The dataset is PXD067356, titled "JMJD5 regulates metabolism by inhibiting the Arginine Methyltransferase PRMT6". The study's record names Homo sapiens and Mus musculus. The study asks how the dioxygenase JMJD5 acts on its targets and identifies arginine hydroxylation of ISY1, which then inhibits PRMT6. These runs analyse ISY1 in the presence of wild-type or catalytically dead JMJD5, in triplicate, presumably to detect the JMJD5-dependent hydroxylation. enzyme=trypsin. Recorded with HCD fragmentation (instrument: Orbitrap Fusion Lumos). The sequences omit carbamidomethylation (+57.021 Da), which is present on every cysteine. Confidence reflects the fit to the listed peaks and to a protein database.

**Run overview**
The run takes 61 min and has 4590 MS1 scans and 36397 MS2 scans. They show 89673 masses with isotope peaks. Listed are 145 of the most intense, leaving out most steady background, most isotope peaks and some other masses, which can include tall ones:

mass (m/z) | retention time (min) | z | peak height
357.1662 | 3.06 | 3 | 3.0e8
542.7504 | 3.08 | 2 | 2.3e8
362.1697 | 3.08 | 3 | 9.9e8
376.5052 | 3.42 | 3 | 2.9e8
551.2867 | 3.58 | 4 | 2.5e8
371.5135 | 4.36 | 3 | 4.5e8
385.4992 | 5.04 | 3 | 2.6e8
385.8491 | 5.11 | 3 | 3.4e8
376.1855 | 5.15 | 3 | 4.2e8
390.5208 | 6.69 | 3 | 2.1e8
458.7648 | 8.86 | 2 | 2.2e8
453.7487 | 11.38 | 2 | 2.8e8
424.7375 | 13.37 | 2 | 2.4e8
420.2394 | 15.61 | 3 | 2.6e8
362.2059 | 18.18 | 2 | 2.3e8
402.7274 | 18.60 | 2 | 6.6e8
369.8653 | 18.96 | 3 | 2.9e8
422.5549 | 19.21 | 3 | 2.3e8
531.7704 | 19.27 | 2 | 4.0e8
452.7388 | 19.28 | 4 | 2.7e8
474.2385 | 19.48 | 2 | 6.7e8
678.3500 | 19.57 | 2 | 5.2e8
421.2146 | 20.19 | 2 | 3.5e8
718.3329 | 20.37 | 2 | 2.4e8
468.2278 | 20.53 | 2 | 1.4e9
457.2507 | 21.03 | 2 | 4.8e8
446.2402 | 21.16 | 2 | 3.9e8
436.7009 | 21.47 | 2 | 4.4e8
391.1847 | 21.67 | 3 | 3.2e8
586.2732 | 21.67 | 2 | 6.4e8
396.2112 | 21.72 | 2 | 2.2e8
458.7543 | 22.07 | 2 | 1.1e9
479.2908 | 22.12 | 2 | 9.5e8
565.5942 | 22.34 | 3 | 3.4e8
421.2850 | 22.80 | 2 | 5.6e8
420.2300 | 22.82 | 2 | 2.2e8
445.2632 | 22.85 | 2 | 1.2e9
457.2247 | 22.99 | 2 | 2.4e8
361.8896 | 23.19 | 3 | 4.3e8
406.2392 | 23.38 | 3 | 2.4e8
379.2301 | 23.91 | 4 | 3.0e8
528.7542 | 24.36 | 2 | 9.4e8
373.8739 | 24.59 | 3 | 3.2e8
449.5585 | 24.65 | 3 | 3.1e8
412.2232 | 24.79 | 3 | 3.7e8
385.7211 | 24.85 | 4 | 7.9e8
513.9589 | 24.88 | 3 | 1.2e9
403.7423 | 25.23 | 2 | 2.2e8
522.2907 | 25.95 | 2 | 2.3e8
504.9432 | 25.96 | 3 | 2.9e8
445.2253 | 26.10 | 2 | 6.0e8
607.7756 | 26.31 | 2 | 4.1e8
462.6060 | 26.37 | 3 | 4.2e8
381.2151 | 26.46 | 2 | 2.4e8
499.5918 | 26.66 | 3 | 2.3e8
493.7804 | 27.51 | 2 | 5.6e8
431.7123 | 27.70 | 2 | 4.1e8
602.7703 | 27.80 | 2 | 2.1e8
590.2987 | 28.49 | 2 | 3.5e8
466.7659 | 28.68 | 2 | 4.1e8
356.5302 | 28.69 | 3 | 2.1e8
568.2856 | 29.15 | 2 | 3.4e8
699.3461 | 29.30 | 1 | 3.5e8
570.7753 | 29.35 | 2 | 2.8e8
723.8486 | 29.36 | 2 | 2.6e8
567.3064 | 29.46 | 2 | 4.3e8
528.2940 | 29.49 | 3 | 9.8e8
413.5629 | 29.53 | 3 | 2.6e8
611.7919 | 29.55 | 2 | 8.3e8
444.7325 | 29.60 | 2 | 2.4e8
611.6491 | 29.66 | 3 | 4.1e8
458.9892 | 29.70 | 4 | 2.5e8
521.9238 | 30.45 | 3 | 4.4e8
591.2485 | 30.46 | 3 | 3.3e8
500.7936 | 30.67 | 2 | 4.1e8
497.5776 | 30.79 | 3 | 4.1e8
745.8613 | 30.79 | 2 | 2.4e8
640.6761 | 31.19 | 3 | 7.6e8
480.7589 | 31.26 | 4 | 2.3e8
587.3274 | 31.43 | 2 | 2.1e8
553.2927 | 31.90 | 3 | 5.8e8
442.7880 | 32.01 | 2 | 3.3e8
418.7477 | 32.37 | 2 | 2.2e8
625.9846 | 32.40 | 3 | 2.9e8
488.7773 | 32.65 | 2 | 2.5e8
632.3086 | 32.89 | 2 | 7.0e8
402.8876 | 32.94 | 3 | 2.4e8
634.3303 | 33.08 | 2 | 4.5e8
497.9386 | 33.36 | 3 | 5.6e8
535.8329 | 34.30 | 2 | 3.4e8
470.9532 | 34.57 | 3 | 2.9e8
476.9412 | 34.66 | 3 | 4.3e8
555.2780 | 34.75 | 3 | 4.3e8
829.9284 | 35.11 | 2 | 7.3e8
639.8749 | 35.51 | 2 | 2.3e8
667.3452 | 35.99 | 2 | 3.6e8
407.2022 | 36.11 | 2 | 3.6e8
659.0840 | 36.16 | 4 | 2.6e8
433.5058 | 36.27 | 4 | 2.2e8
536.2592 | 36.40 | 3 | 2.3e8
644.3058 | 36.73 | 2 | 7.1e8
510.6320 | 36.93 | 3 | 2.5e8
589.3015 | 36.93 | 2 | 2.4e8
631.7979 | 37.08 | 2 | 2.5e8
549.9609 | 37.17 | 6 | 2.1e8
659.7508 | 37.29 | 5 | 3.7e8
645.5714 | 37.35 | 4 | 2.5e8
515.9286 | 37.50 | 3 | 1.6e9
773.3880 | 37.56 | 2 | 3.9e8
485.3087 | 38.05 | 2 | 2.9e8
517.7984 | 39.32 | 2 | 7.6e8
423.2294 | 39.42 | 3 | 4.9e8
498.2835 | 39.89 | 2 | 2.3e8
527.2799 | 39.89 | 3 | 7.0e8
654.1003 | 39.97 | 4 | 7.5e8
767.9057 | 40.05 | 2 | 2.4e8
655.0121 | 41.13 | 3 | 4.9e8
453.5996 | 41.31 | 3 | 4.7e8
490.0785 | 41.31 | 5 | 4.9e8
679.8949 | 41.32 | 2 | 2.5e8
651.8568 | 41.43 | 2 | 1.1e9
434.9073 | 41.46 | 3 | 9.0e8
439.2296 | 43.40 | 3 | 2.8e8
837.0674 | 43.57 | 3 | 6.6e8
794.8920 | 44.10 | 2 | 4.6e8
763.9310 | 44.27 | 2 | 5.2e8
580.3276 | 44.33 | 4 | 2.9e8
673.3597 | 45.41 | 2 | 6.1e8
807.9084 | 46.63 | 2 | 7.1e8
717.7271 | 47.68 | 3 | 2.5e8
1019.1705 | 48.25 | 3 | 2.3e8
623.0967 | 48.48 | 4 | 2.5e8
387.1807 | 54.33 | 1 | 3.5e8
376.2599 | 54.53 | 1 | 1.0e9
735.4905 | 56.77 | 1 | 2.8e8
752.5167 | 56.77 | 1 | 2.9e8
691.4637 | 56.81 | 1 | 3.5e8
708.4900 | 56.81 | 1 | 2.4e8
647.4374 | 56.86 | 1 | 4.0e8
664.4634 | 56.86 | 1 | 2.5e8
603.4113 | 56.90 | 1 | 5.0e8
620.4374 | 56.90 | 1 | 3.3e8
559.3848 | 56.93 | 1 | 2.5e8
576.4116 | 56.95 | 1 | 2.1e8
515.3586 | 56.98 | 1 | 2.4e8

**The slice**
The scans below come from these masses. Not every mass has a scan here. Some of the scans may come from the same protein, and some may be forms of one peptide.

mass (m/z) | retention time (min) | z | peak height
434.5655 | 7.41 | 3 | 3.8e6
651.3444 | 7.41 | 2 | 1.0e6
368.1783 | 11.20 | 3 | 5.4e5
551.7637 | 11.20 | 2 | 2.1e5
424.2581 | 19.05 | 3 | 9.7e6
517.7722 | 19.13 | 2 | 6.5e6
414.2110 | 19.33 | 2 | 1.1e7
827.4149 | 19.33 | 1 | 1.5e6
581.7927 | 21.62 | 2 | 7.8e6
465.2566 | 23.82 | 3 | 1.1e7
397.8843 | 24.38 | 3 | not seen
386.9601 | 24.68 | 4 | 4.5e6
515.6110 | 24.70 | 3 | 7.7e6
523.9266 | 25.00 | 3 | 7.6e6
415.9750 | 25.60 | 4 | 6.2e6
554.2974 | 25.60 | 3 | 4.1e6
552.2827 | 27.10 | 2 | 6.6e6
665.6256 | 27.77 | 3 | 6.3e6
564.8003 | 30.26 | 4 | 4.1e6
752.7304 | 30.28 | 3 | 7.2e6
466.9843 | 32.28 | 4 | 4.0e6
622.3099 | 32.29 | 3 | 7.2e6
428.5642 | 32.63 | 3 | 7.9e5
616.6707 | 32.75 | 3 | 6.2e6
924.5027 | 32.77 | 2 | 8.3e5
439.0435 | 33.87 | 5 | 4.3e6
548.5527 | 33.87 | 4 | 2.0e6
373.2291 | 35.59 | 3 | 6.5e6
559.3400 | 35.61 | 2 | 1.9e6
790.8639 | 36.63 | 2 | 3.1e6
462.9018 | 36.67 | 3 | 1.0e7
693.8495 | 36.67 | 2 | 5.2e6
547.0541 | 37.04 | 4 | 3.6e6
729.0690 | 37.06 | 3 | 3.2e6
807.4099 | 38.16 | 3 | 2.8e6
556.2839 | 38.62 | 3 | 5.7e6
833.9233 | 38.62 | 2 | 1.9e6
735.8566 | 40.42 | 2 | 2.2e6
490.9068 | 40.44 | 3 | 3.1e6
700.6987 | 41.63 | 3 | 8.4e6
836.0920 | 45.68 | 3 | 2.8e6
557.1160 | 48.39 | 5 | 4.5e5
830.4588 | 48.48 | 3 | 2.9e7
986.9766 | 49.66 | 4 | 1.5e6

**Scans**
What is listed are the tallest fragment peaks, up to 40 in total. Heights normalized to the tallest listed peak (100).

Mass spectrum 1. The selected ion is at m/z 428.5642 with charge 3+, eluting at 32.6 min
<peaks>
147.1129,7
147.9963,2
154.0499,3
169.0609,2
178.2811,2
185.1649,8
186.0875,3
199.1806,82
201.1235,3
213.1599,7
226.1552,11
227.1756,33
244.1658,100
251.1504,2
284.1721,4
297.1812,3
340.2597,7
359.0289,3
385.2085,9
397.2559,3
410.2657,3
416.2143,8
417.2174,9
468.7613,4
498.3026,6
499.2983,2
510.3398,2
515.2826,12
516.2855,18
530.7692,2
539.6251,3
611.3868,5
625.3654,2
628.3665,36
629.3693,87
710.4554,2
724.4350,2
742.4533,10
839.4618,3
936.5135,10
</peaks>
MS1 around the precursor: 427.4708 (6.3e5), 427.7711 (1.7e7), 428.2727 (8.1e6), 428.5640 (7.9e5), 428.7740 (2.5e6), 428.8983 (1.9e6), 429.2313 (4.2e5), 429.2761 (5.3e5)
Proposed sequence: GQLDCVITLHK
ID confidence: high, 90%
Protein: Outer kinetochore KNL1 complex subunit KNL1 (KNL1, Q8NG31)
What each peak is: y1 = 147.1129 | y2 = 284.1721 | y3 = 397.2559 | y4 = 498.3026 | y5 = 611.3868 | y6 = 710.4554 | b2 = 186.0875 | b2-NH3 = 169.0609
Probable second peptide in the scan: LILVGDPK/2 at m/z 427.77, with b2 = 227.1756 | y2 = 244.1658 | b3 = 340.2597 | y4 = 416.2143 | y5 = 515.2826 | y6 = 628.3665

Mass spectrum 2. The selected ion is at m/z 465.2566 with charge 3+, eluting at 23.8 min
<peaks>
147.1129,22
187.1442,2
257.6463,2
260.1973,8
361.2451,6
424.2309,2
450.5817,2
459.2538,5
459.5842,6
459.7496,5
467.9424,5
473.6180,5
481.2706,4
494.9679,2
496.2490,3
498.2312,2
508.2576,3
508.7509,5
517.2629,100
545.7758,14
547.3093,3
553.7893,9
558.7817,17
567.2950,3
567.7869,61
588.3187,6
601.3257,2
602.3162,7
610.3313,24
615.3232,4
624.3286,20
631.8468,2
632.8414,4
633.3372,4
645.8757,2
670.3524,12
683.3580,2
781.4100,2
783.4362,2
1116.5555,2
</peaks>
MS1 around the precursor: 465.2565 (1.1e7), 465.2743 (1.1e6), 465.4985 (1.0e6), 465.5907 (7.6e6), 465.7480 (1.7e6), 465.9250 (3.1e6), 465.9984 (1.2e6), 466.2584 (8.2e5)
Proposed sequence: NSRRVSFADTIK
ID confidence: very high, 99%
Protein: Outer kinetochore KNL1 complex subunit KNL1 (KNL1, Q8NG31)
What each peak is: y1 = 147.1129 | y2 = 260.1973 | y3 = 361.2451 | y5 = 547.3093 | y7 = 781.4100 | b4++ = 257.6463 | b7++ = 424.2309 | b8++ = 459.7496 | b9++ = 517.2629 | b10++ = 567.7869 | b11++ = 624.3286 | y11-NH3++ = 631.8468 | b6-NH3 = 683.3580 | b9-H2O++ = 508.2576 | b9-NH3++ = 508.7509 | b10-H2O = 1116.5555 | b10-H2O++ = 558.7817 | b11-H2O++ = 615.3232 | precursor-H2O+++ = 459.2538 | precursor-NH3+++ = 459.5842

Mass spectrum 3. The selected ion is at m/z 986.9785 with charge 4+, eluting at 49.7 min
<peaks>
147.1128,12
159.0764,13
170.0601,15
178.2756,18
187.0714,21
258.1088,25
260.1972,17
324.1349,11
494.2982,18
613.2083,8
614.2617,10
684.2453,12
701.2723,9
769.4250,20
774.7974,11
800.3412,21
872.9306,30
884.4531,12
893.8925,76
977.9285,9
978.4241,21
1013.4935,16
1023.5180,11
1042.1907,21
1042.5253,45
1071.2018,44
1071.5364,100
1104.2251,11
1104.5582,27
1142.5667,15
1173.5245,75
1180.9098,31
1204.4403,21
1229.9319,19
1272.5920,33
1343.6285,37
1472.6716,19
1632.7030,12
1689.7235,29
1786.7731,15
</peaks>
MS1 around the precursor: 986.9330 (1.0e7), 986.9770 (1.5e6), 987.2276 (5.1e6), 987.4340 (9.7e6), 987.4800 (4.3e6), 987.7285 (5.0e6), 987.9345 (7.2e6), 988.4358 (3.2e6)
Proposed sequence: DAAFDDVSGTDEGRPDLLVNLPGELESTREAAAMGPTK
ID confidence: low, 60%
Protein: Ribosomal protein S6 kinase delta-1 (RPS6KC1, Q96S38), if the peptide is right
What each peak is: y1 = 147.1128 | y17++ = 872.9306 | y30+++ = 1042.1907 | y31+++ = 1071.2018 | y32+++ = 1104.2251 | y33+++ = 1142.5667 | y34+++ = 1180.9098 | y35+++ = 1229.9319 | b2 = 187.0714 | b3 = 258.1088 | a2 = 159.0764 | y30+++ isotope = 1042.5253 | y31+++ isotope = 1071.5364 | y32+++ isotope = 1104.5582

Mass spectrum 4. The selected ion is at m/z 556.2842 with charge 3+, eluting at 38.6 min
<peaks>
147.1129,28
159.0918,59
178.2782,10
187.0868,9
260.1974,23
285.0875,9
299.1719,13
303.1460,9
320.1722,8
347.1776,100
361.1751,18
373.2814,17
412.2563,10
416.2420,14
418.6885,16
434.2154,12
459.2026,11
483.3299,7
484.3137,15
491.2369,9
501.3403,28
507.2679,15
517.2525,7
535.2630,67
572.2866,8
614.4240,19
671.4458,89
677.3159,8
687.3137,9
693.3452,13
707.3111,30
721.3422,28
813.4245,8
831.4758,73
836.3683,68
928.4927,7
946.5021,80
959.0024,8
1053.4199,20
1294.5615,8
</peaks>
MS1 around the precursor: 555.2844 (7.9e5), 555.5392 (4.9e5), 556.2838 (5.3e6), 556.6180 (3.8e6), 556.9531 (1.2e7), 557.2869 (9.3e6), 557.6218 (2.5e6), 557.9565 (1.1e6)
Proposed sequence: YRNTWDCGLQILK
ID confidence: very high, 99%
Protein: Tricarboxylate transport protein, mitochondrial (SLC25A1, P53007)
What each peak is: y1 = 147.1129 | y2 = 260.1974 | y3 = 373.2814 | y4 = 501.3403 | y5 = 614.4240 | y6 = 671.4458 | y7 = 831.4758 | y7++ = 416.2420 | y8 = 946.5021 | b2 = 320.1722 | b3 = 434.2154 | b4 = 535.2630 | b5 = 721.3422 | b5++ = 361.1751 | b6 = 836.3683 | b6++ = 418.6885 | b8 = 1053.4199 | b10 = 1294.5615 | y4-H2O = 483.3299 | y4-NH3 = 484.3137 | y8-H2O = 928.4927 | b2-NH3 = 303.1460 | b4-H2O = 517.2525 | a4 = 507.2679 | a5 = 693.3452 | internal GLQ = 299.1719 | internal GLQI = 412.2563 | internal CGLQ = 459.2026 | immonium W = 159.0918

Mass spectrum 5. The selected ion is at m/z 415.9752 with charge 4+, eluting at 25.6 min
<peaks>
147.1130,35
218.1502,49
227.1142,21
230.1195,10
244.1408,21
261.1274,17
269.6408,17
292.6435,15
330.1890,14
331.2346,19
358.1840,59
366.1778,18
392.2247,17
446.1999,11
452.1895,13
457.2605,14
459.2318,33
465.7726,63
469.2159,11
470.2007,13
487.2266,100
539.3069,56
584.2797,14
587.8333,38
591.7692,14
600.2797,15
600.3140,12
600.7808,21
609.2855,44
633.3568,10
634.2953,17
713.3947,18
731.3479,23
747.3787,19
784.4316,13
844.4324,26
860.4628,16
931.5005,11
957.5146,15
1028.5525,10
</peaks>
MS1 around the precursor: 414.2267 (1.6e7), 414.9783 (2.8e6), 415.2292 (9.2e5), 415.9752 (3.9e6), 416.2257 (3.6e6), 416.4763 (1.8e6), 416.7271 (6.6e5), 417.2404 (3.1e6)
Proposed sequence: SRNEPFQRSDIIAK
ID confidence: very high, 99%
Protein: Outer kinetochore KNL1 complex subunit KNL1 (KNL1, Q8NG31)
What each peak is: y1 = 147.1130 | y2 = 218.1502 | y3 = 331.2346 | y8++ = 465.7726 | y9++ = 539.3069 | y10++ = 587.8333 | y10+++ = 392.2247 | b2 = 244.1408 | b3 = 358.1840 | b4 = 487.2266 | b5 = 584.2797 | b5++ = 292.6435 | b6 = 731.3479 | b6++ = 366.1778 | b10++ = 609.2855 | y8-NH3++ = 457.2605 | b2-NH3 = 227.1142 | b4-H2O = 469.2159 | b4-NH3 = 470.2007 | b10-H2O++ = 600.2797 | a3 = 330.1890 | a4 = 459.2318 | b10-H2O++ isotope = 600.7808

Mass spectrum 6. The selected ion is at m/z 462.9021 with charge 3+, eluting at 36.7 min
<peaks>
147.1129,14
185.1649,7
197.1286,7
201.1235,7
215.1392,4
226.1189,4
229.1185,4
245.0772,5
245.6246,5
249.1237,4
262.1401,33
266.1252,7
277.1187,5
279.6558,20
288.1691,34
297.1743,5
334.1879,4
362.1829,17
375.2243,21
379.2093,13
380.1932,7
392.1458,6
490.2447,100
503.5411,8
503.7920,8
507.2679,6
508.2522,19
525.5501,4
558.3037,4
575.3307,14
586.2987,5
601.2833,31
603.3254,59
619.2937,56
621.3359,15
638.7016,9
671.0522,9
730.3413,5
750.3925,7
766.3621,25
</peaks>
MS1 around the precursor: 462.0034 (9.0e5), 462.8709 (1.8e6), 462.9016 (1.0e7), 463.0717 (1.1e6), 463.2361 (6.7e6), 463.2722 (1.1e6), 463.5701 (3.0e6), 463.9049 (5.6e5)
Proposed sequence: EIHQIFEDLDK
ID confidence: very high, 99%
Protein: Ribosomal protein S6 kinase delta-1 (RPS6KC1, Q96S38)
What each peak is: y1 = 147.1129 | y2 = 262.1401 | y3 = 375.2243 | y5 = 619.2937 | y6 = 766.3621 | b3 = 380.1932 | b4 = 508.2522 | b5 = 621.3359 | y5-H2O = 601.2833 | b3-H2O = 362.1829 | b5-H2O = 603.3254 | b6-H2O = 750.3925 | a2 = 215.1392 | internal DL-CO = 201.1235 | internal DL = 229.1185 | internal ED = 245.0772 | internal FE-CO = 249.1237 | internal HQ = 266.1252 | internal FE = 277.1187 | internal IHQ = 379.2093 | internal FED = 392.1458

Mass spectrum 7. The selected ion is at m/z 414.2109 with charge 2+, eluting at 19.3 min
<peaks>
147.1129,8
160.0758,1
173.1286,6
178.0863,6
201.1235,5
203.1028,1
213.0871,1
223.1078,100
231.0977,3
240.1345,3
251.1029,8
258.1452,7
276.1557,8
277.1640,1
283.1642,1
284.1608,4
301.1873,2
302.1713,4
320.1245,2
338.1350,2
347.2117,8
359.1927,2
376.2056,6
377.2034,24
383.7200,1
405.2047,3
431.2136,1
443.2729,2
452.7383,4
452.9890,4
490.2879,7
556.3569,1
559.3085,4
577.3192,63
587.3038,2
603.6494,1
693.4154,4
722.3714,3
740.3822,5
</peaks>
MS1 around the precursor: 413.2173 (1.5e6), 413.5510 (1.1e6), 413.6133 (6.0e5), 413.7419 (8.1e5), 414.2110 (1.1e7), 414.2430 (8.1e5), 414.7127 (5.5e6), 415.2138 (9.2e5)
Proposed sequence: SYSITEK
ID confidence: very high, 99%
Protein: Ribosomal protein S6 kinase delta-1 (RPS6KC1, Q96S38)
What each peak is: y1 = 147.1129 | y2 = 276.1557 | y3 = 377.2034 | y4 = 490.2879 | y5 = 577.3192 | y6 = 740.3822 | b2 = 251.1029 | b3 = 338.1350 | y2-H2O = 258.1452 | y3-H2O = 359.1927 | y5-H2O = 559.3085 | y6-H2O = 722.3714 | b3-H2O = 320.1245 | a2 = 223.1078 | precursor-H2O++ = 405.2047 | internal SI-CO = 173.1286 | internal SI = 201.1235 | internal TE-CO = 203.1028 | internal TE-H2O = 213.0871 | internal TE = 231.0977 | internal SIT-H2O = 284.1608 | internal SIT = 302.1713 | internal SITE = 431.2136

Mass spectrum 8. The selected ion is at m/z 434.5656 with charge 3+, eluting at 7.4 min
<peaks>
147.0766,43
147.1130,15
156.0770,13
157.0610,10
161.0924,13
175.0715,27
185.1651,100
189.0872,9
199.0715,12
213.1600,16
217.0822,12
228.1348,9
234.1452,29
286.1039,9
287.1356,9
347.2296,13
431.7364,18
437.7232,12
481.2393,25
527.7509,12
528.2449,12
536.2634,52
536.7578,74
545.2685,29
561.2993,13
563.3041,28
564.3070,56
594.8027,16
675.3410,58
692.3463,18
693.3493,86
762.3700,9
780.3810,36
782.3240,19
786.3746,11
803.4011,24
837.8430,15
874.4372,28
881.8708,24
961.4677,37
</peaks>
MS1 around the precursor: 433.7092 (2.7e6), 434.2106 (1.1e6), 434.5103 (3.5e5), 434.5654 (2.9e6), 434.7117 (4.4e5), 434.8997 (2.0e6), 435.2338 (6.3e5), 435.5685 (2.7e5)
Proposed sequence: LVQSAQNEREK
ID confidence: very high, 99%
Protein: Outer kinetochore KNL1 complex subunit KNL1 (KNL1, Q8NG31)
What each peak is: y1 = 147.1130 | y4 = 561.2993 | y5 = 675.3410 | y6 = 803.4011 | y7 = 874.4372 | y7++ = 437.7232 | y8 = 961.4677 | y8++ = 481.2393 | y9++ = 545.2685 | y10++ = 594.8027 | b2 = 213.1600 | y6-NH3 = 786.3746 | y9-H2O++ = 536.2634 | y9-NH3++ = 536.7578 | a2 = 185.1651 | internal VQ = 228.1348 | internal QSA = 287.1356

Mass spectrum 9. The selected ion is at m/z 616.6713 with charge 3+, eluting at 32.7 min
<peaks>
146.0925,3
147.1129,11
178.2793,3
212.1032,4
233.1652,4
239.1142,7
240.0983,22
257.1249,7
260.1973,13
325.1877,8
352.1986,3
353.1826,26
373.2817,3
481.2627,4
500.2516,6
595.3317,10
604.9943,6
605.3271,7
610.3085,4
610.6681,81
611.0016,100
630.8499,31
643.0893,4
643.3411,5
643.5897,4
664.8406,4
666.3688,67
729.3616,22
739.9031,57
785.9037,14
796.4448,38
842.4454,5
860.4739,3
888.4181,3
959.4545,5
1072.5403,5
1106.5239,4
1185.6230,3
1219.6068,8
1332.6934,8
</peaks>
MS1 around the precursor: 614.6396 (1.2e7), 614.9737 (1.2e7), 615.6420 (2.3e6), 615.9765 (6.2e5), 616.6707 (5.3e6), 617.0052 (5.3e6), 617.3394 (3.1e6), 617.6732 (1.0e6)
Proposed sequence: QQLFAATNRTTNEIIK
ID confidence: very high, 99%
Protein: Outer kinetochore KNL1 complex subunit KNL1 (KNL1, Q8NG31)
What each peak is: y1 = 147.1129 | y2 = 260.1973 | y3 = 373.2817 | y10++ = 595.3317 | y11++ = 630.8499 | y12++ = 666.3688 | y13++ = 739.9031 | y14++ = 796.4448 | y15++ = 860.4739 | b2 = 257.1249 | b2-H2O = 239.1142 | b2-NH3 = 240.0983 | b3-H2O = 352.1986 | b3-NH3 = 353.1826 | b4-NH3 = 500.2516 | b12-H2O++ = 664.8406 | b13-H2O++ = 729.3616 | b14-H2O++ = 785.9037 | b15-H2O++ = 842.4454 | precursor-H2O+++ = 610.6681 | precursor-NH3+++ = 611.0016

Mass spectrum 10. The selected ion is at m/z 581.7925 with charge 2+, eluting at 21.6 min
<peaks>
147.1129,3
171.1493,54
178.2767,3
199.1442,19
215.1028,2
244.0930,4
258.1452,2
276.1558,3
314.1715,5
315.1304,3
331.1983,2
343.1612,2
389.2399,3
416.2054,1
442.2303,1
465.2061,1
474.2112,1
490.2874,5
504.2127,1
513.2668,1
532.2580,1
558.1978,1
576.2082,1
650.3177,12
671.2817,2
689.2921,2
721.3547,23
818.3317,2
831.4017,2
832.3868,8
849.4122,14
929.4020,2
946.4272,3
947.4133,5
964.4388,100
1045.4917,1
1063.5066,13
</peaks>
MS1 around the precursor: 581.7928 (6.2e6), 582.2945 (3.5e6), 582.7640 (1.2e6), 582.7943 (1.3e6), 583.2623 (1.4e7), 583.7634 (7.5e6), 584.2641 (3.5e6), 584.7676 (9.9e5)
Proposed sequence: VVDQACTLEK
ID confidence: very high, 99%
Protein: Outer kinetochore KNL1 complex subunit KNL1 (KNL1, Q8NG31)
What each peak is: y1 = 147.1129 | y2 = 276.1558 | y3 = 389.2399 | y4 = 490.2874 | y5 = 650.3177 | y6 = 721.3547 | y7 = 849.4122 | y8 = 964.4388 | y9 = 1063.5066 | y9++ = 532.2580 | b2 = 199.1442 | b3 = 314.1715 | b4 = 442.2303 | b5 = 513.2668 | y2-H2O = 258.1452 | y7-H2O = 831.4017 | y7-NH3 = 832.3868 | y7-H2O++ = 416.2054 | y8-H2O = 946.4272 | y8-NH3 = 947.4133 | y8-NH3++ = 474.2112 | y9-H2O = 1045.4917 | a2 = 171.1493 | internal VD = 215.1028 | internal DQ = 244.0930 | internal DQA = 315.1304 | internal VDQ = 343.1612 | internal CTLE = 504.2127

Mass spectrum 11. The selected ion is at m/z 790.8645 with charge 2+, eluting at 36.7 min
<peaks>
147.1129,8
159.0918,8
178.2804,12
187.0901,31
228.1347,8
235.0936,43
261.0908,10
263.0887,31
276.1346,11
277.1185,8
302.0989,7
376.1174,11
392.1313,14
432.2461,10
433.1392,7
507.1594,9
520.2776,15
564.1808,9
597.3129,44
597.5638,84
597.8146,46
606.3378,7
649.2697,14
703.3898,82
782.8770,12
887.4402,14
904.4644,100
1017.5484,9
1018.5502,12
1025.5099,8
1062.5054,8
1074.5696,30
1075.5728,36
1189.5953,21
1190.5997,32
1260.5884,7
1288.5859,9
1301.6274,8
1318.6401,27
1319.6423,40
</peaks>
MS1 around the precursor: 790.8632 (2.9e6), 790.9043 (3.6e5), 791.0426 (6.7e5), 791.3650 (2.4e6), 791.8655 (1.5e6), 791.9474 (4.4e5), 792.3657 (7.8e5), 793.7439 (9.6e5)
Proposed sequence: MMEDGINSPGRVQF
ID confidence: very high, 99%
Protein: Isoform 3 of Hyccin (HYCC1, Q9BYI3-3)
What each peak is: y5 = 606.3378 | y6 = 703.3898 | y8 = 904.4644 | y9 = 1017.5484 | y10 = 1074.5696 | y11 = 1189.5953 | y12 = 1318.6401 | b2 = 263.0887 | b3 = 392.1313 | b4 = 507.1594 | b5 = 564.1808 | y2-H2O = 276.1346 | y2-NH3 = 277.1185 | y8-NH3 = 887.4402 | a2 = 235.0936 | internal IN = 228.1347 | internal ME = 261.0908 | internal EDG = 302.0989 | internal MED = 376.1174 | internal MEDG = 433.1392 | y10 isotope = 1075.5728 | y12 isotope = 1319.6423

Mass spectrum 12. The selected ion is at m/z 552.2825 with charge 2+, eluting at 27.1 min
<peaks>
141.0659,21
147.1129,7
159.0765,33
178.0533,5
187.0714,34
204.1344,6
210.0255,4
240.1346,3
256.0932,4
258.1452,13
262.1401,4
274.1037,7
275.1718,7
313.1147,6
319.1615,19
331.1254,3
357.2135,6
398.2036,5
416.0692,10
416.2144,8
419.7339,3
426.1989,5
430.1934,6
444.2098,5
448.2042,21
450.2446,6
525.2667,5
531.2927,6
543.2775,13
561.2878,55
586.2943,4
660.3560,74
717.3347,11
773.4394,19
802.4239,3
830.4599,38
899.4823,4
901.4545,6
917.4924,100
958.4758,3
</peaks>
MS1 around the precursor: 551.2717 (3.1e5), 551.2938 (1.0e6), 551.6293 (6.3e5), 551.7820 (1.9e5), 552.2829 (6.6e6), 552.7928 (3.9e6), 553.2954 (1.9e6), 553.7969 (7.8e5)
Proposed sequence: GESGLVLEGDK
ID confidence: very high, 99%
Protein: Ribosomal protein S6 kinase delta-1 (RPS6KC1, Q96S38)
What each peak is: y1 = 147.1129 | y2 = 262.1401 | y3 = 319.1615 | y4 = 448.2042 | y5 = 561.2878 | y6 = 660.3560 | y7 = 773.4394 | y8 = 830.4599 | y9 = 917.4924 | b2 = 187.0714 | b3 = 274.1037 | b4 = 331.1254 | b5 = 444.2098 | b6 = 543.2775 | y4-H2O = 430.1934 | y9-H2O = 899.4823 | y9-H2O++ = 450.2446 | b3-H2O = 256.0932 | b4-H2O = 313.1147 | b5-H2O = 426.1989 | b6-H2O = 525.2667 | a2 = 159.0765 | a5 = 416.2144 | internal SGL-H2O = 240.1346 | internal SGL = 258.1452 | internal SGLV = 357.2135

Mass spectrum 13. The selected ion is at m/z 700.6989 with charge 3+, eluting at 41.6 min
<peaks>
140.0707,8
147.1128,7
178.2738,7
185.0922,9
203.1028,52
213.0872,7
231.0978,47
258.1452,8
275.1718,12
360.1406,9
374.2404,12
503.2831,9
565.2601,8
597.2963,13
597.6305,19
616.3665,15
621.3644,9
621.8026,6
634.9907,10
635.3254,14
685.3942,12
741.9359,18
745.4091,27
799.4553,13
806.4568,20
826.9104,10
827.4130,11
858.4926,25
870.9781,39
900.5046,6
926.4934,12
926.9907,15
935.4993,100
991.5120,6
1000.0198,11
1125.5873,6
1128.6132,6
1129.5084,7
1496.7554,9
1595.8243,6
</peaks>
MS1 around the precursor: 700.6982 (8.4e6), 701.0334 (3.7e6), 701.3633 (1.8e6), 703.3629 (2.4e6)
Proposed sequence: TEEEELQRNLLELEVQK
ID confidence: very high, 99%
Protein: Outer kinetochore KNL1 complex subunit KNL1 (KNL1, Q8NG31)
What each peak is: y1 = 147.1128 | y2 = 275.1718 | y3 = 374.2404 | y4 = 503.2831 | y5 = 616.3665 | y6 = 745.4091 | y7 = 858.4926 | y10++ = 621.3644 | y11++ = 685.3942 | y12++ = 741.9359 | y13++ = 806.4568 | y14++ = 870.9781 | y15++ = 935.4993 | y16++ = 1000.0198 | b2 = 231.0978 | b3 = 360.1406 | b9 = 1129.5084 | b9++ = 565.2601 | b10++ = 621.8026 | y2-NH3 = 258.1452 | y15-H2O++ = 926.4934 | y15-NH3++ = 926.9907 | y16-NH3++ = 991.5120 | b2-H2O = 213.0872 | a2 = 203.1028

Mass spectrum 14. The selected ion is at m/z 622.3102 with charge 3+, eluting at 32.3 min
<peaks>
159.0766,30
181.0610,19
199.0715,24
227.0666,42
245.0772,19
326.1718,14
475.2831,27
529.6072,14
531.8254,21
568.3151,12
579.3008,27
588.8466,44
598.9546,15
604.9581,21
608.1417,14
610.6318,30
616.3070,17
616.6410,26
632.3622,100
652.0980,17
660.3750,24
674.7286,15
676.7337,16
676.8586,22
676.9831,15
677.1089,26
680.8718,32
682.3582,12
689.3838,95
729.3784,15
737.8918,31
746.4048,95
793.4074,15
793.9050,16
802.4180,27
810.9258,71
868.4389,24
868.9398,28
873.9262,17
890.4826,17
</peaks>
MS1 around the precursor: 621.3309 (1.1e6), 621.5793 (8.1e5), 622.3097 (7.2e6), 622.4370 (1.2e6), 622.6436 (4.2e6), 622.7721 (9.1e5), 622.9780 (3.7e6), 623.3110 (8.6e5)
Proposed sequence: EDENNSNITRLFREK
ID confidence: very high, 99%
Protein: Outer kinetochore KNL1 complex subunit KNL1 (KNL1, Q8NG31)
What each peak is: y7++ = 475.2831 | y8++ = 531.8254 | y9++ = 588.8466 | y10++ = 632.3622 | y11++ = 689.3838 | y12++ = 746.4048 | y13++ = 810.9258 | y14++ = 868.4389 | b2 = 245.0772 | y11-NH3++ = 680.8718 | y12-NH3++ = 737.8918 | y13-NH3++ = 802.4180 | b2-H2O = 227.0666 | precursor-H2O+++ = 616.3070 | precursor-H2O+++ isotope = 616.6410 | y14++ isotope = 868.9398

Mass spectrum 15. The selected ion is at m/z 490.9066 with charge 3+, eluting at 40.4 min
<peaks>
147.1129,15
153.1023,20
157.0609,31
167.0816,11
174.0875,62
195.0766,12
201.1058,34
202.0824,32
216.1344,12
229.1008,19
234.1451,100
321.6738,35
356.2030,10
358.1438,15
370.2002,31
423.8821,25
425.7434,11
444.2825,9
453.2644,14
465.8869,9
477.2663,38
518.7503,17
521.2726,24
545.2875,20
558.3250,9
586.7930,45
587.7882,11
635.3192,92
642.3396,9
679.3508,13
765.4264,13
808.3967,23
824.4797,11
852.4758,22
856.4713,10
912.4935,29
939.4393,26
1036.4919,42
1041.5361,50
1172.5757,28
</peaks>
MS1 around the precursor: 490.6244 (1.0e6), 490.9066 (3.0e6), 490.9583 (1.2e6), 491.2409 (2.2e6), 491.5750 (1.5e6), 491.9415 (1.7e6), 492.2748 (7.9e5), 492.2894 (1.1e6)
Proposed sequence: NSPMEFFRIDSK
ID confidence: very high, 99%
Protein: Ribosomal protein S6 kinase delta-1 (RPS6KC1, Q96S38)
What each peak is: y1 = 147.1129 | y2 = 234.1451 | y6 = 765.4264 | y7 = 912.4935 | y8 = 1041.5361 | y8++ = 521.2726 | y9 = 1172.5757 | y9++ = 586.7930 | y10++ = 635.3192 | y10+++ = 423.8821 | b2 = 202.0824 | y2-H2O = 216.1344 | a2 = 174.0875 | internal PM-CO = 201.1058 | internal PM = 229.1008 | internal PME = 358.1438

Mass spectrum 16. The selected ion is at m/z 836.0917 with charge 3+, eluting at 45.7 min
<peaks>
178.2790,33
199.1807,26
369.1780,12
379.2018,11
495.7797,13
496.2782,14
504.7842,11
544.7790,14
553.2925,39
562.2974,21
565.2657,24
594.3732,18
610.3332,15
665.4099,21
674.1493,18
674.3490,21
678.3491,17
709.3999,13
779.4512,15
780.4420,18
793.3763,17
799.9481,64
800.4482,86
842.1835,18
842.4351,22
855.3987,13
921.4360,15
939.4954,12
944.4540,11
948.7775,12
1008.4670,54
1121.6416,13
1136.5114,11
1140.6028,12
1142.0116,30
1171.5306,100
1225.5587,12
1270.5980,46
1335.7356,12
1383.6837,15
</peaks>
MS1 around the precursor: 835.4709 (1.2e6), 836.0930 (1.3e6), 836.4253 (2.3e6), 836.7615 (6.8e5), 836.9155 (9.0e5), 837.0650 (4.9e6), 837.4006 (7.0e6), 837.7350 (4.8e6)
Proposed sequence: DPRNLLANQTLVYSQDLGEMTK
ID confidence: very high, 99%
Protein: Outer kinetochore KNL1 complex subunit KNL1 (KNL1, Q8NG31)
What each peak is: y3 = 379.2018 | y5 = 565.2657 | y6 = 678.3491 | y7 = 793.3763 | y8 = 921.4360 | y9 = 1008.4670 | y10 = 1171.5306 | y11 = 1270.5980 | y12 = 1383.6837 | b6 = 709.3999 | b7 = 780.4420 | b10++ = 562.2974 | b12 = 1335.7356 | y15-NH3++ = 855.3987 | b10-H2O++ = 553.2925 | internal PRNLL = 594.3732 | internal PRNLLA = 665.4099

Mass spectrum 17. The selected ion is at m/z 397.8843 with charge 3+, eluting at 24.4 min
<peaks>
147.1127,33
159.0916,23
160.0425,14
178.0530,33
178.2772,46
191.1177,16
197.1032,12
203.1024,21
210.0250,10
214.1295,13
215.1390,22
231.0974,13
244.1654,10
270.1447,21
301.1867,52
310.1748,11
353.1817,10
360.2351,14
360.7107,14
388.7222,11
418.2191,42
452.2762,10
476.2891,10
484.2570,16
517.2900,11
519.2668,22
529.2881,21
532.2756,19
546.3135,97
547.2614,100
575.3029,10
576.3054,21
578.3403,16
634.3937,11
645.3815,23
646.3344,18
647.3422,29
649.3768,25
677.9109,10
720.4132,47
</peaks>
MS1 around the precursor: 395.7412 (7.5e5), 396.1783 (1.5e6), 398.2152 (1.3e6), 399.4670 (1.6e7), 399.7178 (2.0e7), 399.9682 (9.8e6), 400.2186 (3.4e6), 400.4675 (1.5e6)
Proposed sequence: GRFGEVWRGK
ID confidence: very high, 99%
Protein: TGF-beta receptor type-1 (TGFBR1, P36897)
What each peak is: y1 = 147.1127 | y3 = 360.2351 | y4 = 546.3135 | y5 = 645.3815 | b2 = 214.1295 | b4 = 418.2191 | b5 = 547.2614 | b6 = 646.3344 | y4-NH3 = 529.2881 | b2-NH3 = 197.1032 | a5 = 519.2668 | immonium W = 159.0916

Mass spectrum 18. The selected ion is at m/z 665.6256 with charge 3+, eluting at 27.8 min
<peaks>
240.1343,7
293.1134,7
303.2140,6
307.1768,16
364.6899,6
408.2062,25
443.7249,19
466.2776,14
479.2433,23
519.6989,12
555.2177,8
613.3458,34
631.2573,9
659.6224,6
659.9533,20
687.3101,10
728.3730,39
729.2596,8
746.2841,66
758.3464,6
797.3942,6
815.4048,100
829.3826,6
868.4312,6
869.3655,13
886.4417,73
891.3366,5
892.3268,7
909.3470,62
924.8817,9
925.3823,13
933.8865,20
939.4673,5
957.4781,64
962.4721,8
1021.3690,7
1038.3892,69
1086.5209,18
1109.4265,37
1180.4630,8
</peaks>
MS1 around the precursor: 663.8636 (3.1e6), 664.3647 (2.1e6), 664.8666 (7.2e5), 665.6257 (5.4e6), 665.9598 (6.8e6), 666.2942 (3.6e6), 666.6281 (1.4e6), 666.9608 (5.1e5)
Proposed sequence: KEEEDDYEAASDFYRK
ID confidence: very high, 99%
Protein: Ribosomal protein S6 kinase delta-1 (RPS6KC1, Q96S38)
What each peak is: y2 = 303.2140 | y3 = 466.2776 | y4 = 613.3458 | y4++ = 307.1768 | y5 = 728.3730 | y5++ = 364.6899 | y6 = 815.4048 | y6++ = 408.2062 | y7 = 886.4417 | y7++ = 443.7249 | y8 = 957.4781 | y8++ = 479.2433 | y9 = 1086.5209 | y14++ = 869.3655 | y15++ = 933.8865 | b5 = 631.2573 | b6 = 746.2841 | b7 = 909.3470 | b8 = 1038.3892 | b8++ = 519.6989 | b9 = 1109.4265 | b9++ = 555.2177 | b10 = 1180.4630 | b15++ = 924.8817 | y6-H2O = 797.3942 | y7-H2O = 868.4312 | y8-H2O = 939.4673 | y15-NH3++ = 925.3823 | b2-H2O = 240.1343 | b6-NH3 = 729.2596 | b7-H2O = 891.3366 | b7-NH3 = 892.3268 | b8-NH3 = 1021.3690 | precursor-H2O+++ = 659.6224 | precursor-NH3+++ = 659.9533 | internal YE = 293.1134

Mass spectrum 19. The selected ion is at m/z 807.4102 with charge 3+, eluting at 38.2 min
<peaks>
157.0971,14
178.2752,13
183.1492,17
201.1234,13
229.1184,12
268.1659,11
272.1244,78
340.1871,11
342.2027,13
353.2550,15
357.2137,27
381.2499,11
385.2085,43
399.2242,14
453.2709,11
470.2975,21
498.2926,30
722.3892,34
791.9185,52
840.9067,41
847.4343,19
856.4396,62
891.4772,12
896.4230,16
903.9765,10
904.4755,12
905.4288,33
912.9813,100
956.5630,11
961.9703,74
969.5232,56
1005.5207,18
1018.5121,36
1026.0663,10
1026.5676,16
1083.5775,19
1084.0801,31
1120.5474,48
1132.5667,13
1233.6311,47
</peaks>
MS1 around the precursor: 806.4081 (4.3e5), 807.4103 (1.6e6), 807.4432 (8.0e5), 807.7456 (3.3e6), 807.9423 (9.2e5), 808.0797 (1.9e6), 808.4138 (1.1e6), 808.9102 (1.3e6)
Proposed sequence: GVDLLLEGVQGESS[Phospho]PTRREAVK
ID confidence: low, 60%
Competing matches: GVDLLLEGVQGES[Phospho]SPTRREAVK, very low, 25%
Positional isomers that this scan does not fully resolve.
Protein: Ribosomal protein S6 kinase delta-1 (RPS6KC1, Q96S38)
What each peak is (best match): y8 = 956.5630 | y15++ = 840.9067 | y16++ = 905.4288 | y17++ = 961.9703 | y18++ = 1018.5121 | y20++ = 1132.5667 | b2 = 157.0971 | b3 = 272.1244 | b4 = 385.2085 | b5 = 498.2926 | y15-H3PO4++ = 791.9185 | y16-H3PO4++ = 856.4396 | y16-H2O++ = 896.4230 | y17-H3PO4++ = 912.9813 | y18-H3PO4++ = 969.5232 | y19-H3PO4++ = 1026.0663 | y20-H3PO4++ = 1083.5775 | a4 = 357.2137 | a5 = 470.2975 | internal DL-CO = 201.1234 | internal DL = 229.1184 | internal DLL = 342.2027 | internal LEGV = 399.2242 | y19-H3PO4++ isotope = 1026.5676 | y20-H3PO4++ isotope = 1084.0801

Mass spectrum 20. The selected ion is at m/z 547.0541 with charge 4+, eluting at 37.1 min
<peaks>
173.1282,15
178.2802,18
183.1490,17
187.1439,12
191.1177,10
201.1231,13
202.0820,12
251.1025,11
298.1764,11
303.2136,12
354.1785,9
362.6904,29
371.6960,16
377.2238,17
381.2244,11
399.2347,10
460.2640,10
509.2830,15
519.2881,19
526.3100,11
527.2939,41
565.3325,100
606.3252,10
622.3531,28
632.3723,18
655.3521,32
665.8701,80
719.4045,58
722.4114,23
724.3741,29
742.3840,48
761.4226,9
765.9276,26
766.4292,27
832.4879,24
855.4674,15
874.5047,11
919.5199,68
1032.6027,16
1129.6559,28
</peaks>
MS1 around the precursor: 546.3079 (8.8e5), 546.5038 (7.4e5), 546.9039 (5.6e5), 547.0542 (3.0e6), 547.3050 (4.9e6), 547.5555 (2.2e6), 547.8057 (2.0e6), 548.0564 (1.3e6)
Proposed sequence: ERIQQSLSNPLSISLTDRK
ID confidence: very high, 99%
Protein: Outer kinetochore KNL1 complex subunit KNL1 (KNL1, Q8NG31)
What each peak is: y2 = 303.2136 | y4 = 519.2881 | y5 = 632.3723 | y6 = 719.4045 | y7 = 832.4879 | y8 = 919.5199 | y8++ = 460.2640 | y9 = 1032.6027 | y10 = 1129.6559 | y10++ = 565.3325 | y10+++ = 377.2238 | y11++ = 622.3531 | y12++ = 665.8701 | y13++ = 722.4114 | y14++ = 765.9276 | b3 = 399.2347 | b4 = 527.2939 | b5 = 655.3521 | b6 = 742.3840 | b6++ = 371.6960 | b7 = 855.4674 | b3-H2O = 381.2244 | b3-H2O++ = 191.1177 | b4-H2O = 509.2830 | b6-H2O = 724.3741 | b6-H2O++ = 362.6904 | internal SL-CO = 173.1282 | internal SL = 201.1231 | internal SN = 202.0820 | internal PLS = 298.1764 | internal RIQQ = 526.3100 | y14++ isotope = 766.4292

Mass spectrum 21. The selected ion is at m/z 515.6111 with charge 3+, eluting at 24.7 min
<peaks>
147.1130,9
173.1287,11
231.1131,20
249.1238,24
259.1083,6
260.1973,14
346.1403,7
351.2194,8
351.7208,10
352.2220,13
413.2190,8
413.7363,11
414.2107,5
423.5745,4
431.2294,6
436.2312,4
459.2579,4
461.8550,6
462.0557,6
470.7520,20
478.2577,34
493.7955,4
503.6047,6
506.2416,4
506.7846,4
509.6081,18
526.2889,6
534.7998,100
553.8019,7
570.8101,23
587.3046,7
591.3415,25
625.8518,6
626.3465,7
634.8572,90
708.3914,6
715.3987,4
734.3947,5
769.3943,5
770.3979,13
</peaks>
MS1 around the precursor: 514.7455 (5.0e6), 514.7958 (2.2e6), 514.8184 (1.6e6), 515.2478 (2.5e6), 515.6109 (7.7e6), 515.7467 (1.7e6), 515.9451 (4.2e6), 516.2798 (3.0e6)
Proposed sequence: EFSIIEHTRERK
ID confidence: very high, 99%
Protein: Outer kinetochore KNL1 complex subunit KNL1 (KNL1, Q8NG31)
What each peak is: y1 = 147.1130 | y6++ = 413.7363 | y7++ = 478.2577 | y8++ = 534.7998 | y9++ = 591.3415 | y10++ = 634.8572 | y10+++ = 423.5745 | y11++ = 708.3914 | y8-NH3++ = 526.2889 | y10-H2O++ = 625.8518 | y10-NH3++ = 626.3465 | b2-H2O = 259.1083 | b3-H2O = 346.1403 | a2 = 249.1238 | precursor-H2O+++ = 509.6081

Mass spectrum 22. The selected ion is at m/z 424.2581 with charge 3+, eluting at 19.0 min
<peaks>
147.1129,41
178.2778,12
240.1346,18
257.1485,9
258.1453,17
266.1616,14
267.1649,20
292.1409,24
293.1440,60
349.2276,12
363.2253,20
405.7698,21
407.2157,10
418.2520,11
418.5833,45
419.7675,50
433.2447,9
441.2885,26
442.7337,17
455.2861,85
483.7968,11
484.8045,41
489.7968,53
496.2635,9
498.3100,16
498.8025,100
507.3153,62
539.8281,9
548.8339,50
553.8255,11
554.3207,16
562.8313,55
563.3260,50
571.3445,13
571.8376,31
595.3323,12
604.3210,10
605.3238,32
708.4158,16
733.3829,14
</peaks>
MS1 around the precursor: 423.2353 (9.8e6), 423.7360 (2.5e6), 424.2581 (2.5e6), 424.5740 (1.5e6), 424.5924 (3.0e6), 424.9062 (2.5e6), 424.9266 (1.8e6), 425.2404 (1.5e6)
Proposed sequence: RAREVLLASQK
ID confidence: very high, 99%
Protein: Small ribosomal subunit protein bS16m (MRPS16, Q9Y3D3)
What each peak is: y1 = 147.1129 | y4 = 433.2447 | b4++ = 257.1485 | b6++ = 363.2253 | b7++ = 419.7675 | b8++ = 455.2861 | b9++ = 498.8025 | b10++ = 562.8313 | y2-NH3 = 258.1453 | y10-H2O++ = 548.8339 | b4-NH3 = 496.2635 | b5-NH3 = 595.3323 | b6-NH3 = 708.4158 | b9-H2O++ = 489.7968 | b10-H2O++ = 553.8255 | b10-NH3++ = 554.3207 | precursor-H2O+++ = 418.2520 | precursor-NH3+++ = 418.5833

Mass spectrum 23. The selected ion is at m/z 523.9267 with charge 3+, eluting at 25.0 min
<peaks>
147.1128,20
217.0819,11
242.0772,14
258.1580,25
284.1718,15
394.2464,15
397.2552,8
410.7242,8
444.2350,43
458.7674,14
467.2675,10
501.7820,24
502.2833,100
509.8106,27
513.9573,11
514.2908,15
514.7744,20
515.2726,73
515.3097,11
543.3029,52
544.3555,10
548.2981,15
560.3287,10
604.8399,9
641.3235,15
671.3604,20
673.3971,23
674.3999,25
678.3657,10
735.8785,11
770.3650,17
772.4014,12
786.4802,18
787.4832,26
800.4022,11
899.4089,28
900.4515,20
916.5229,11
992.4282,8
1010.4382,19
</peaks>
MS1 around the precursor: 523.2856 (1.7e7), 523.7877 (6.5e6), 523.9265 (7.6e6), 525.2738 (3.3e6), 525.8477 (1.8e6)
Proposed sequence: RTWVQEEEDIHK
ID confidence: very high, 99%
Protein: Outer kinetochore KNL1 complex subunit KNL1 (KNL1, Q8NG31)
What each peak is: y1 = 147.1128 | y2 = 284.1718 | y3 = 397.2552 | y5 = 641.3235 | y6 = 770.3650 | y7 = 899.4089 | b2 = 258.1580 | b3 = 444.2350 | b4 = 543.3029 | b5 = 671.3604 | b6 = 800.4022 | y8-NH3 = 1010.4382 | a4 = 515.3097

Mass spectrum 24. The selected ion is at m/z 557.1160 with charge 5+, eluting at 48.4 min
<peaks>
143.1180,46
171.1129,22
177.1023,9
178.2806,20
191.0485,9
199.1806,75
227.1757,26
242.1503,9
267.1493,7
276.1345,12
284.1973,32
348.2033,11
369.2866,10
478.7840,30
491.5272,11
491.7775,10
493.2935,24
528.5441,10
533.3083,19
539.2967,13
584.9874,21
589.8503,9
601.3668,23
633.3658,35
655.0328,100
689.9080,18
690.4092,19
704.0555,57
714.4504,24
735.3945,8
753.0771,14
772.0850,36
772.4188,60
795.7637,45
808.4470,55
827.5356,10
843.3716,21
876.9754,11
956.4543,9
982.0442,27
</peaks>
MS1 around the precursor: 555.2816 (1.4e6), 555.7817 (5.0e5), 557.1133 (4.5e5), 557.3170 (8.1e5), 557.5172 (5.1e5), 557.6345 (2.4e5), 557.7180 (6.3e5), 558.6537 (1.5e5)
Proposed sequence: LLGLAGFFPLHPMMITNAERLRRK
ID confidence: high, 90%
Protein: Small ribosomal subunit protein bS16m (MRPS16, Q9Y3D3)
What each peak is: y13++ = 808.4470 | y13+++ = 539.2967 | y14++ = 876.9754 | y14+++ = 584.9874 | y16++ = 982.0442 | y16+++ = 655.0328 | y17+++ = 704.0555 | y18+++ = 753.0771 | y19+++ = 772.0850 | y20+++ = 795.7637 | b2 = 227.1757 | b3 = 284.1973 | a2 = 199.1806 | internal LG-CO = 143.1180 | internal LG = 171.1129 | internal GLA = 242.1503 | internal AGF = 276.1345 | internal PLH = 348.2033 | y19+++ isotope = 772.4188

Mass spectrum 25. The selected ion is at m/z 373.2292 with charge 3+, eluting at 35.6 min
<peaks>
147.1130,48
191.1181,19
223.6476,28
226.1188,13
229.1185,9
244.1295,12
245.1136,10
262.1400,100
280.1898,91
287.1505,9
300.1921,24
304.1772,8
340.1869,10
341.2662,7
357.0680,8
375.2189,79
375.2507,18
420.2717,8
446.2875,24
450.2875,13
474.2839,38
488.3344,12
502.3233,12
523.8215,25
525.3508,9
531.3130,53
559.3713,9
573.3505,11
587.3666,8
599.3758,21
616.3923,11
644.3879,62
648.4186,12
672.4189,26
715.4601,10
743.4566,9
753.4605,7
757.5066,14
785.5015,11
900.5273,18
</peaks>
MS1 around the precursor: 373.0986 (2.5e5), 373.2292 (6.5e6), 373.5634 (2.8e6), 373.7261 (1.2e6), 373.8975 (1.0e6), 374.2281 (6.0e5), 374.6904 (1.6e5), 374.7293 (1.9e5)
Proposed sequence: AFRVLGVIDK
ID confidence: very high, 99%
Protein: Ribosomal protein S6 kinase delta-1 (RPS6KC1, Q96S38)
What each peak is: y1 = 147.1130 | y2 = 262.1400 | y5 = 531.3130 | y8++ = 450.2875 | y9++ = 523.8215 | b4 = 474.2839 | b5 = 587.3666 | b6 = 644.3879 | b7 = 743.4566 | y2-H2O = 244.1295 | y2-NH3 = 245.1136 | a2 = 191.1181 | a4 = 446.2875 | a5 = 559.3713 | a6 = 616.3923 | a7 = 715.4601 | internal ID = 229.1185 | internal FR = 304.1772

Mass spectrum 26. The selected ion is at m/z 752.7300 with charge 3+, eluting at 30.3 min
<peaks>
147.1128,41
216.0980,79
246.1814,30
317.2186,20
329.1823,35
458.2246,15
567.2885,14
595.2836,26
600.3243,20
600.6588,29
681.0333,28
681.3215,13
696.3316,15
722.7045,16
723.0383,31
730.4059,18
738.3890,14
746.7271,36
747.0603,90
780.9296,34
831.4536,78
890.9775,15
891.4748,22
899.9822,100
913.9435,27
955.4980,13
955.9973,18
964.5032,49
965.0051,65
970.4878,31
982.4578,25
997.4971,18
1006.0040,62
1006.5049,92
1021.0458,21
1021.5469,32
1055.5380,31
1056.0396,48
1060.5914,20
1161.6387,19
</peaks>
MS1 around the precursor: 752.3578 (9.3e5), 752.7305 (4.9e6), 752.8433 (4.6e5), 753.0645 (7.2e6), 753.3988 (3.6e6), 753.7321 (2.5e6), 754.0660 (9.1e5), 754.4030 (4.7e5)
Proposed sequence: TNLEHTTGQLTTMNRQIAVK
ID confidence: very high, 99%
Protein: Outer kinetochore KNL1 complex subunit KNL1 (KNL1, Q8NG31)
What each peak is: y1 = 147.1128 | y2 = 246.1814 | y3 = 317.2186 | y9 = 1060.5914 | y10 = 1161.6387 | y13++ = 730.4059 | y14++ = 780.9296 | y15++ = 831.4536 | y16++ = 899.9822 | y17++ = 964.5032 | y18++ = 1021.0458 | y18+++ = 681.0333 | b2 = 216.0980 | b3 = 329.1823 | b4 = 458.2246 | b5 = 595.2836 | b6 = 696.3316 | b9 = 982.4578 | b16++ = 913.9435 | b17++ = 970.4878 | b18++ = 1006.0040 | b19++ = 1055.5380 | y16-H2O++ = 890.9775 | y16-NH3++ = 891.4748 | y17-H2O++ = 955.4980 | y17-NH3++ = 955.9973 | b18-NH3++ = 997.4971 | a5 = 567.2885 | precursor-H2O+++ = 746.7271 | precursor-NH3+++ = 747.0603 | y17++ isotope = 965.0051 | b18++ isotope = 1006.5049 | y18++ isotope = 1021.5469 | b19++ isotope = 1056.0396

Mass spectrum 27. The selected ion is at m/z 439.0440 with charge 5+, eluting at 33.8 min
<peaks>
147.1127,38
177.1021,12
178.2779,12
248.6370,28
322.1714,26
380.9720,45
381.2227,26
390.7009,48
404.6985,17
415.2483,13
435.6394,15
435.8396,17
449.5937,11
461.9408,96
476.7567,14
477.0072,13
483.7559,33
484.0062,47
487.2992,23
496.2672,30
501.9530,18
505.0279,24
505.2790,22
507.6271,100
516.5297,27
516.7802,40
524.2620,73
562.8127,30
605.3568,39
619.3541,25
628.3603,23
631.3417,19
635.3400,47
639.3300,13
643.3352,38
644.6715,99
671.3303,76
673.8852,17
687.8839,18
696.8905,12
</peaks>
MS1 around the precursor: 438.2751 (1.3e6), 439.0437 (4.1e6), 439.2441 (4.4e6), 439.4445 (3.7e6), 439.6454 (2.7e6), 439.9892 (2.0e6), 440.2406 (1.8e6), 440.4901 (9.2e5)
Proposed sequence: YRGFFHGVREIVREQGLK
ID confidence: high, 90%
Protein: Tricarboxylate transport protein, mitochondrial (SLC25A1, P53007)
What each peak is: y1 = 147.1127 | y7++ = 415.2483 | y12+++ = 461.9408 | y13+++ = 507.6271 | b4 = 524.2620 | b5 = 671.3303 | b6++ = 404.6985 | b16+++ = 644.6715 | y10-H2O++ = 605.3568 | a4 = 496.2672 | a5 = 643.3352 | precursor-NH3^5 = 435.6394 | precursor-NH3^5 isotope = 435.8396

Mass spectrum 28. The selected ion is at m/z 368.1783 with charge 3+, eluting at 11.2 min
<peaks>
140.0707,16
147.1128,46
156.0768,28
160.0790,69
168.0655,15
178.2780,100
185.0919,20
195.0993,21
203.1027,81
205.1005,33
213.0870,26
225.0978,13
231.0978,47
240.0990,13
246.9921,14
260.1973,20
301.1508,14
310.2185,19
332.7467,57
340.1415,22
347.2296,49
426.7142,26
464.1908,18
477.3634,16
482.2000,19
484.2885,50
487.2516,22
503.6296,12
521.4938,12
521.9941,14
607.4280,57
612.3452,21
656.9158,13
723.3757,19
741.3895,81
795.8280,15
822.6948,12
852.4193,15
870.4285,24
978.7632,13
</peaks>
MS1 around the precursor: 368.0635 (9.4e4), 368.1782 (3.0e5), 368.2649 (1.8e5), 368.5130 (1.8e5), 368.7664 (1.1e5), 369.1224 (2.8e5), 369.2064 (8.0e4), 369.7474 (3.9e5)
Proposed sequence: MTEEQHSLK
ID confidence: very high, 99%
Protein: Intraflagellar transport protein 74 homolog (IFT74, Q96LB3)
What each peak is: y1 = 147.1128 | y2 = 260.1973 | y3 = 347.2296 | y4 = 484.2885 | y5 = 612.3452 | y6 = 741.3895 | y7 = 870.4285 | y6-H2O = 723.3757 | y7-H2O = 852.4193 | y7-H2O++ = 426.7142 | a2 = 205.1005 | internal EQHS = 482.2000

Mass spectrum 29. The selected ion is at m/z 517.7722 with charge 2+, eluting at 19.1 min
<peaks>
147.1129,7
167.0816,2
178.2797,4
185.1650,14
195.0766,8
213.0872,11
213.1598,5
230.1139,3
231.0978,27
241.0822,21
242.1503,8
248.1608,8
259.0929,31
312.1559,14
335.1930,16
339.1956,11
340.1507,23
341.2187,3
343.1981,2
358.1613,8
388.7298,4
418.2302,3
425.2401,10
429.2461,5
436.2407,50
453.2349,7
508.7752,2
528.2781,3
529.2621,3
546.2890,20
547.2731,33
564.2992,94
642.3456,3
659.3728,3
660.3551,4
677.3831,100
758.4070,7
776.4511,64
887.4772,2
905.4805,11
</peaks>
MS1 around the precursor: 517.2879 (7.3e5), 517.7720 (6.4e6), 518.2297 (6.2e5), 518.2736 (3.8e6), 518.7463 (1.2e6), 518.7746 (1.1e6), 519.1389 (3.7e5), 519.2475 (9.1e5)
Proposed sequence: EEVIQTSTK
ID confidence: very high, 99%
Protein: Outer kinetochore KNL1 complex subunit KNL1 (KNL1, Q8NG31)
What each peak is: y1 = 147.1129 | y2 = 248.1608 | y3 = 335.1930 | y4 = 436.2407 | y5 = 564.2992 | y6 = 677.3831 | y6++ = 339.1956 | y7 = 776.4511 | y7++ = 388.7298 | b2 = 259.0929 | b3 = 358.1613 | y4-H2O = 418.2302 | y5-H2O = 546.2890 | y5-NH3 = 547.2731 | y6-H2O = 659.3728 | y6-NH3 = 660.3551 | y8-H2O = 887.4772 | b2-H2O = 241.0822 | b3-H2O = 340.1507 | b4-H2O = 453.2349 | a2 = 231.0978 | internal VI-CO = 185.1650 | internal VI = 213.1598 | internal QT = 230.1139 | internal IQ = 242.1503 | internal VIQ = 341.2187 | internal IQT = 343.1981

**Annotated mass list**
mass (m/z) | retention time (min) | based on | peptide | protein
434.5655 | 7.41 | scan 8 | LVQSAQNEREK | KNL1
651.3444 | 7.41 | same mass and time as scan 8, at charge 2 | LVQSAQNEREK | KNL1
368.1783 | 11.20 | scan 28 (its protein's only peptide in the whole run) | MTEEQHSLK | IFT74 (rests on one peptide)
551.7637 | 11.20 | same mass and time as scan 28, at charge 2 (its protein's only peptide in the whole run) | MTEEQHSLK | IFT74 (rests on one peptide)
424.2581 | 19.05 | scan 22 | RAREVLLASQK | MRPS16
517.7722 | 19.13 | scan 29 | EEVIQTSTK | KNL1
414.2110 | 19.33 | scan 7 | SYSITEK | RPS6KC1
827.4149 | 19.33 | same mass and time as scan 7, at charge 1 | SYSITEK | RPS6KC1
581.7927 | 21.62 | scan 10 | VVDQACTLEK | KNL1
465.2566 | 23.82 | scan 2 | NSRRVSFADTIK | KNL1
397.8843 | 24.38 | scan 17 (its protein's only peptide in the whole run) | GRFGEVWRGK | TGFBR1 (rests on one peptide)
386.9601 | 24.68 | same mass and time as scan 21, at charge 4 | EFSIIEHTRERK | KNL1
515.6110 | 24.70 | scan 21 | EFSIIEHTRERK | KNL1
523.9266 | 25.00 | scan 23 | RTWVQEEEDIHK | KNL1
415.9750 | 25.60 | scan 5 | SRNEPFQRSDIIAK | KNL1
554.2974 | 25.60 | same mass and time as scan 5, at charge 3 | SRNEPFQRSDIIAK | KNL1
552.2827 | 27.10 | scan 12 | GESGLVLEGDK | RPS6KC1
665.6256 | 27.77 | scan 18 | KEEEDDYEAASDFYRK | RPS6KC1
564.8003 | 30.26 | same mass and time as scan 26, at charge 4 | TNLEHTTGQLTTMNRQIAVK | KNL1
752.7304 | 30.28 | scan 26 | TNLEHTTGQLTTMNRQIAVK | KNL1
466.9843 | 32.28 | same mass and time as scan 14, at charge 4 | EDENNSNITRLFREK | KNL1
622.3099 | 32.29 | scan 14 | EDENNSNITRLFREK | KNL1
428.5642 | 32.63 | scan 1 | GQLDCVITLHK | KNL1
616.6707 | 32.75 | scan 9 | QQLFAATNRTTNEIIK | KNL1
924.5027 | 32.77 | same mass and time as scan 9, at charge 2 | QQLFAATNRTTNEIIK | KNL1
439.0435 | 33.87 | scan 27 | YRGFFHGVREIVREQGLK | SLC25A1
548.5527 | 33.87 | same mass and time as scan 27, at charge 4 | YRGFFHGVREIVREQGLK | SLC25A1
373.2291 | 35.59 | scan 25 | AFRVLGVIDK | RPS6KC1
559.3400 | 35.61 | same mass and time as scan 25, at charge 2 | AFRVLGVIDK | RPS6KC1
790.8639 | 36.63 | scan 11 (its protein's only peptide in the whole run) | MMEDGINSPGRVQF | HYCC1 (rests on one peptide)
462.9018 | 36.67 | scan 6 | EIHQIFEDLDK | RPS6KC1
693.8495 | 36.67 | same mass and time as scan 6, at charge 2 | EIHQIFEDLDK | RPS6KC1
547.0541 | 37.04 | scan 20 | ERIQQSLSNPLSISLTDRK | KNL1
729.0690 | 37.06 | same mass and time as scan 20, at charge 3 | ERIQQSLSNPLSISLTDRK | KNL1
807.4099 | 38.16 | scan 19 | GVDLLLEGVQGESS[Phospho]PTRREAVK (site uncertain) | RPS6KC1
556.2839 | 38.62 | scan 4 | YRNTWDCGLQILK | SLC25A1
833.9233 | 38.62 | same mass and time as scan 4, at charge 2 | YRNTWDCGLQILK | SLC25A1
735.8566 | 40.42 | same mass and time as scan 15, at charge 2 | NSPMEFFRIDSK | RPS6KC1
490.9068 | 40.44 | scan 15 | NSPMEFFRIDSK | RPS6KC1
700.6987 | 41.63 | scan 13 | TEEEELQRNLLELEVQK | KNL1
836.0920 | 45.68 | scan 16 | DPRNLLANQTLVYSQDLGEMTK | KNL1
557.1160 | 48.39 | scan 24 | LLGLAGFFPLHPMMITNAERLRRK | MRPS16
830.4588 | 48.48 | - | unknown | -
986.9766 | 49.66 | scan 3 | DAAFDDVSGTDEGRPDLLVNLPGELESTREAAAMGPTK (uncertain) | RPS6KC1, if the peptide is right

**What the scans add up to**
- Scans 1, 2, 5, 8, 9, 10, 13, 14, 16, 20, 21, 23, 26 and 29: 14 peptides of Outer kinetochore KNL1 complex subunit KNL1 (KNL1, Q8NG31). These scans cover residues 55-66, 151-162, 289-303, 571-589, 644-657, 811-830, 1257-1272, 1286-1295, 1394-1413, 1420-1441, 1788-1799, 2023-2033 and 2090-2106 of its 2342 residues.
- Scans 4 and 27: 2 peptides of Tricarboxylate transport protein, mitochondrial (SLC25A1, P53007). These scans cover residues 161-178 and 256-268 of its 311 residues.
- Scans 6, 7, 12, 15, 18, 19 and 25: 7 peptides of Ribosomal protein S6 kinase delta-1 (RPS6KC1, Q96S38). These scans cover residues 253-290, 339-348, 595-606, 760-766 and 870-891 of its 1066 residues. Scan 3 may belong here too.
- Scans 22 and 24: 2 peptides of Small ribosomal subunit protein bS16m (MRPS16, Q9Y3D3). These scans cover residues 90-124 of its 137 residues.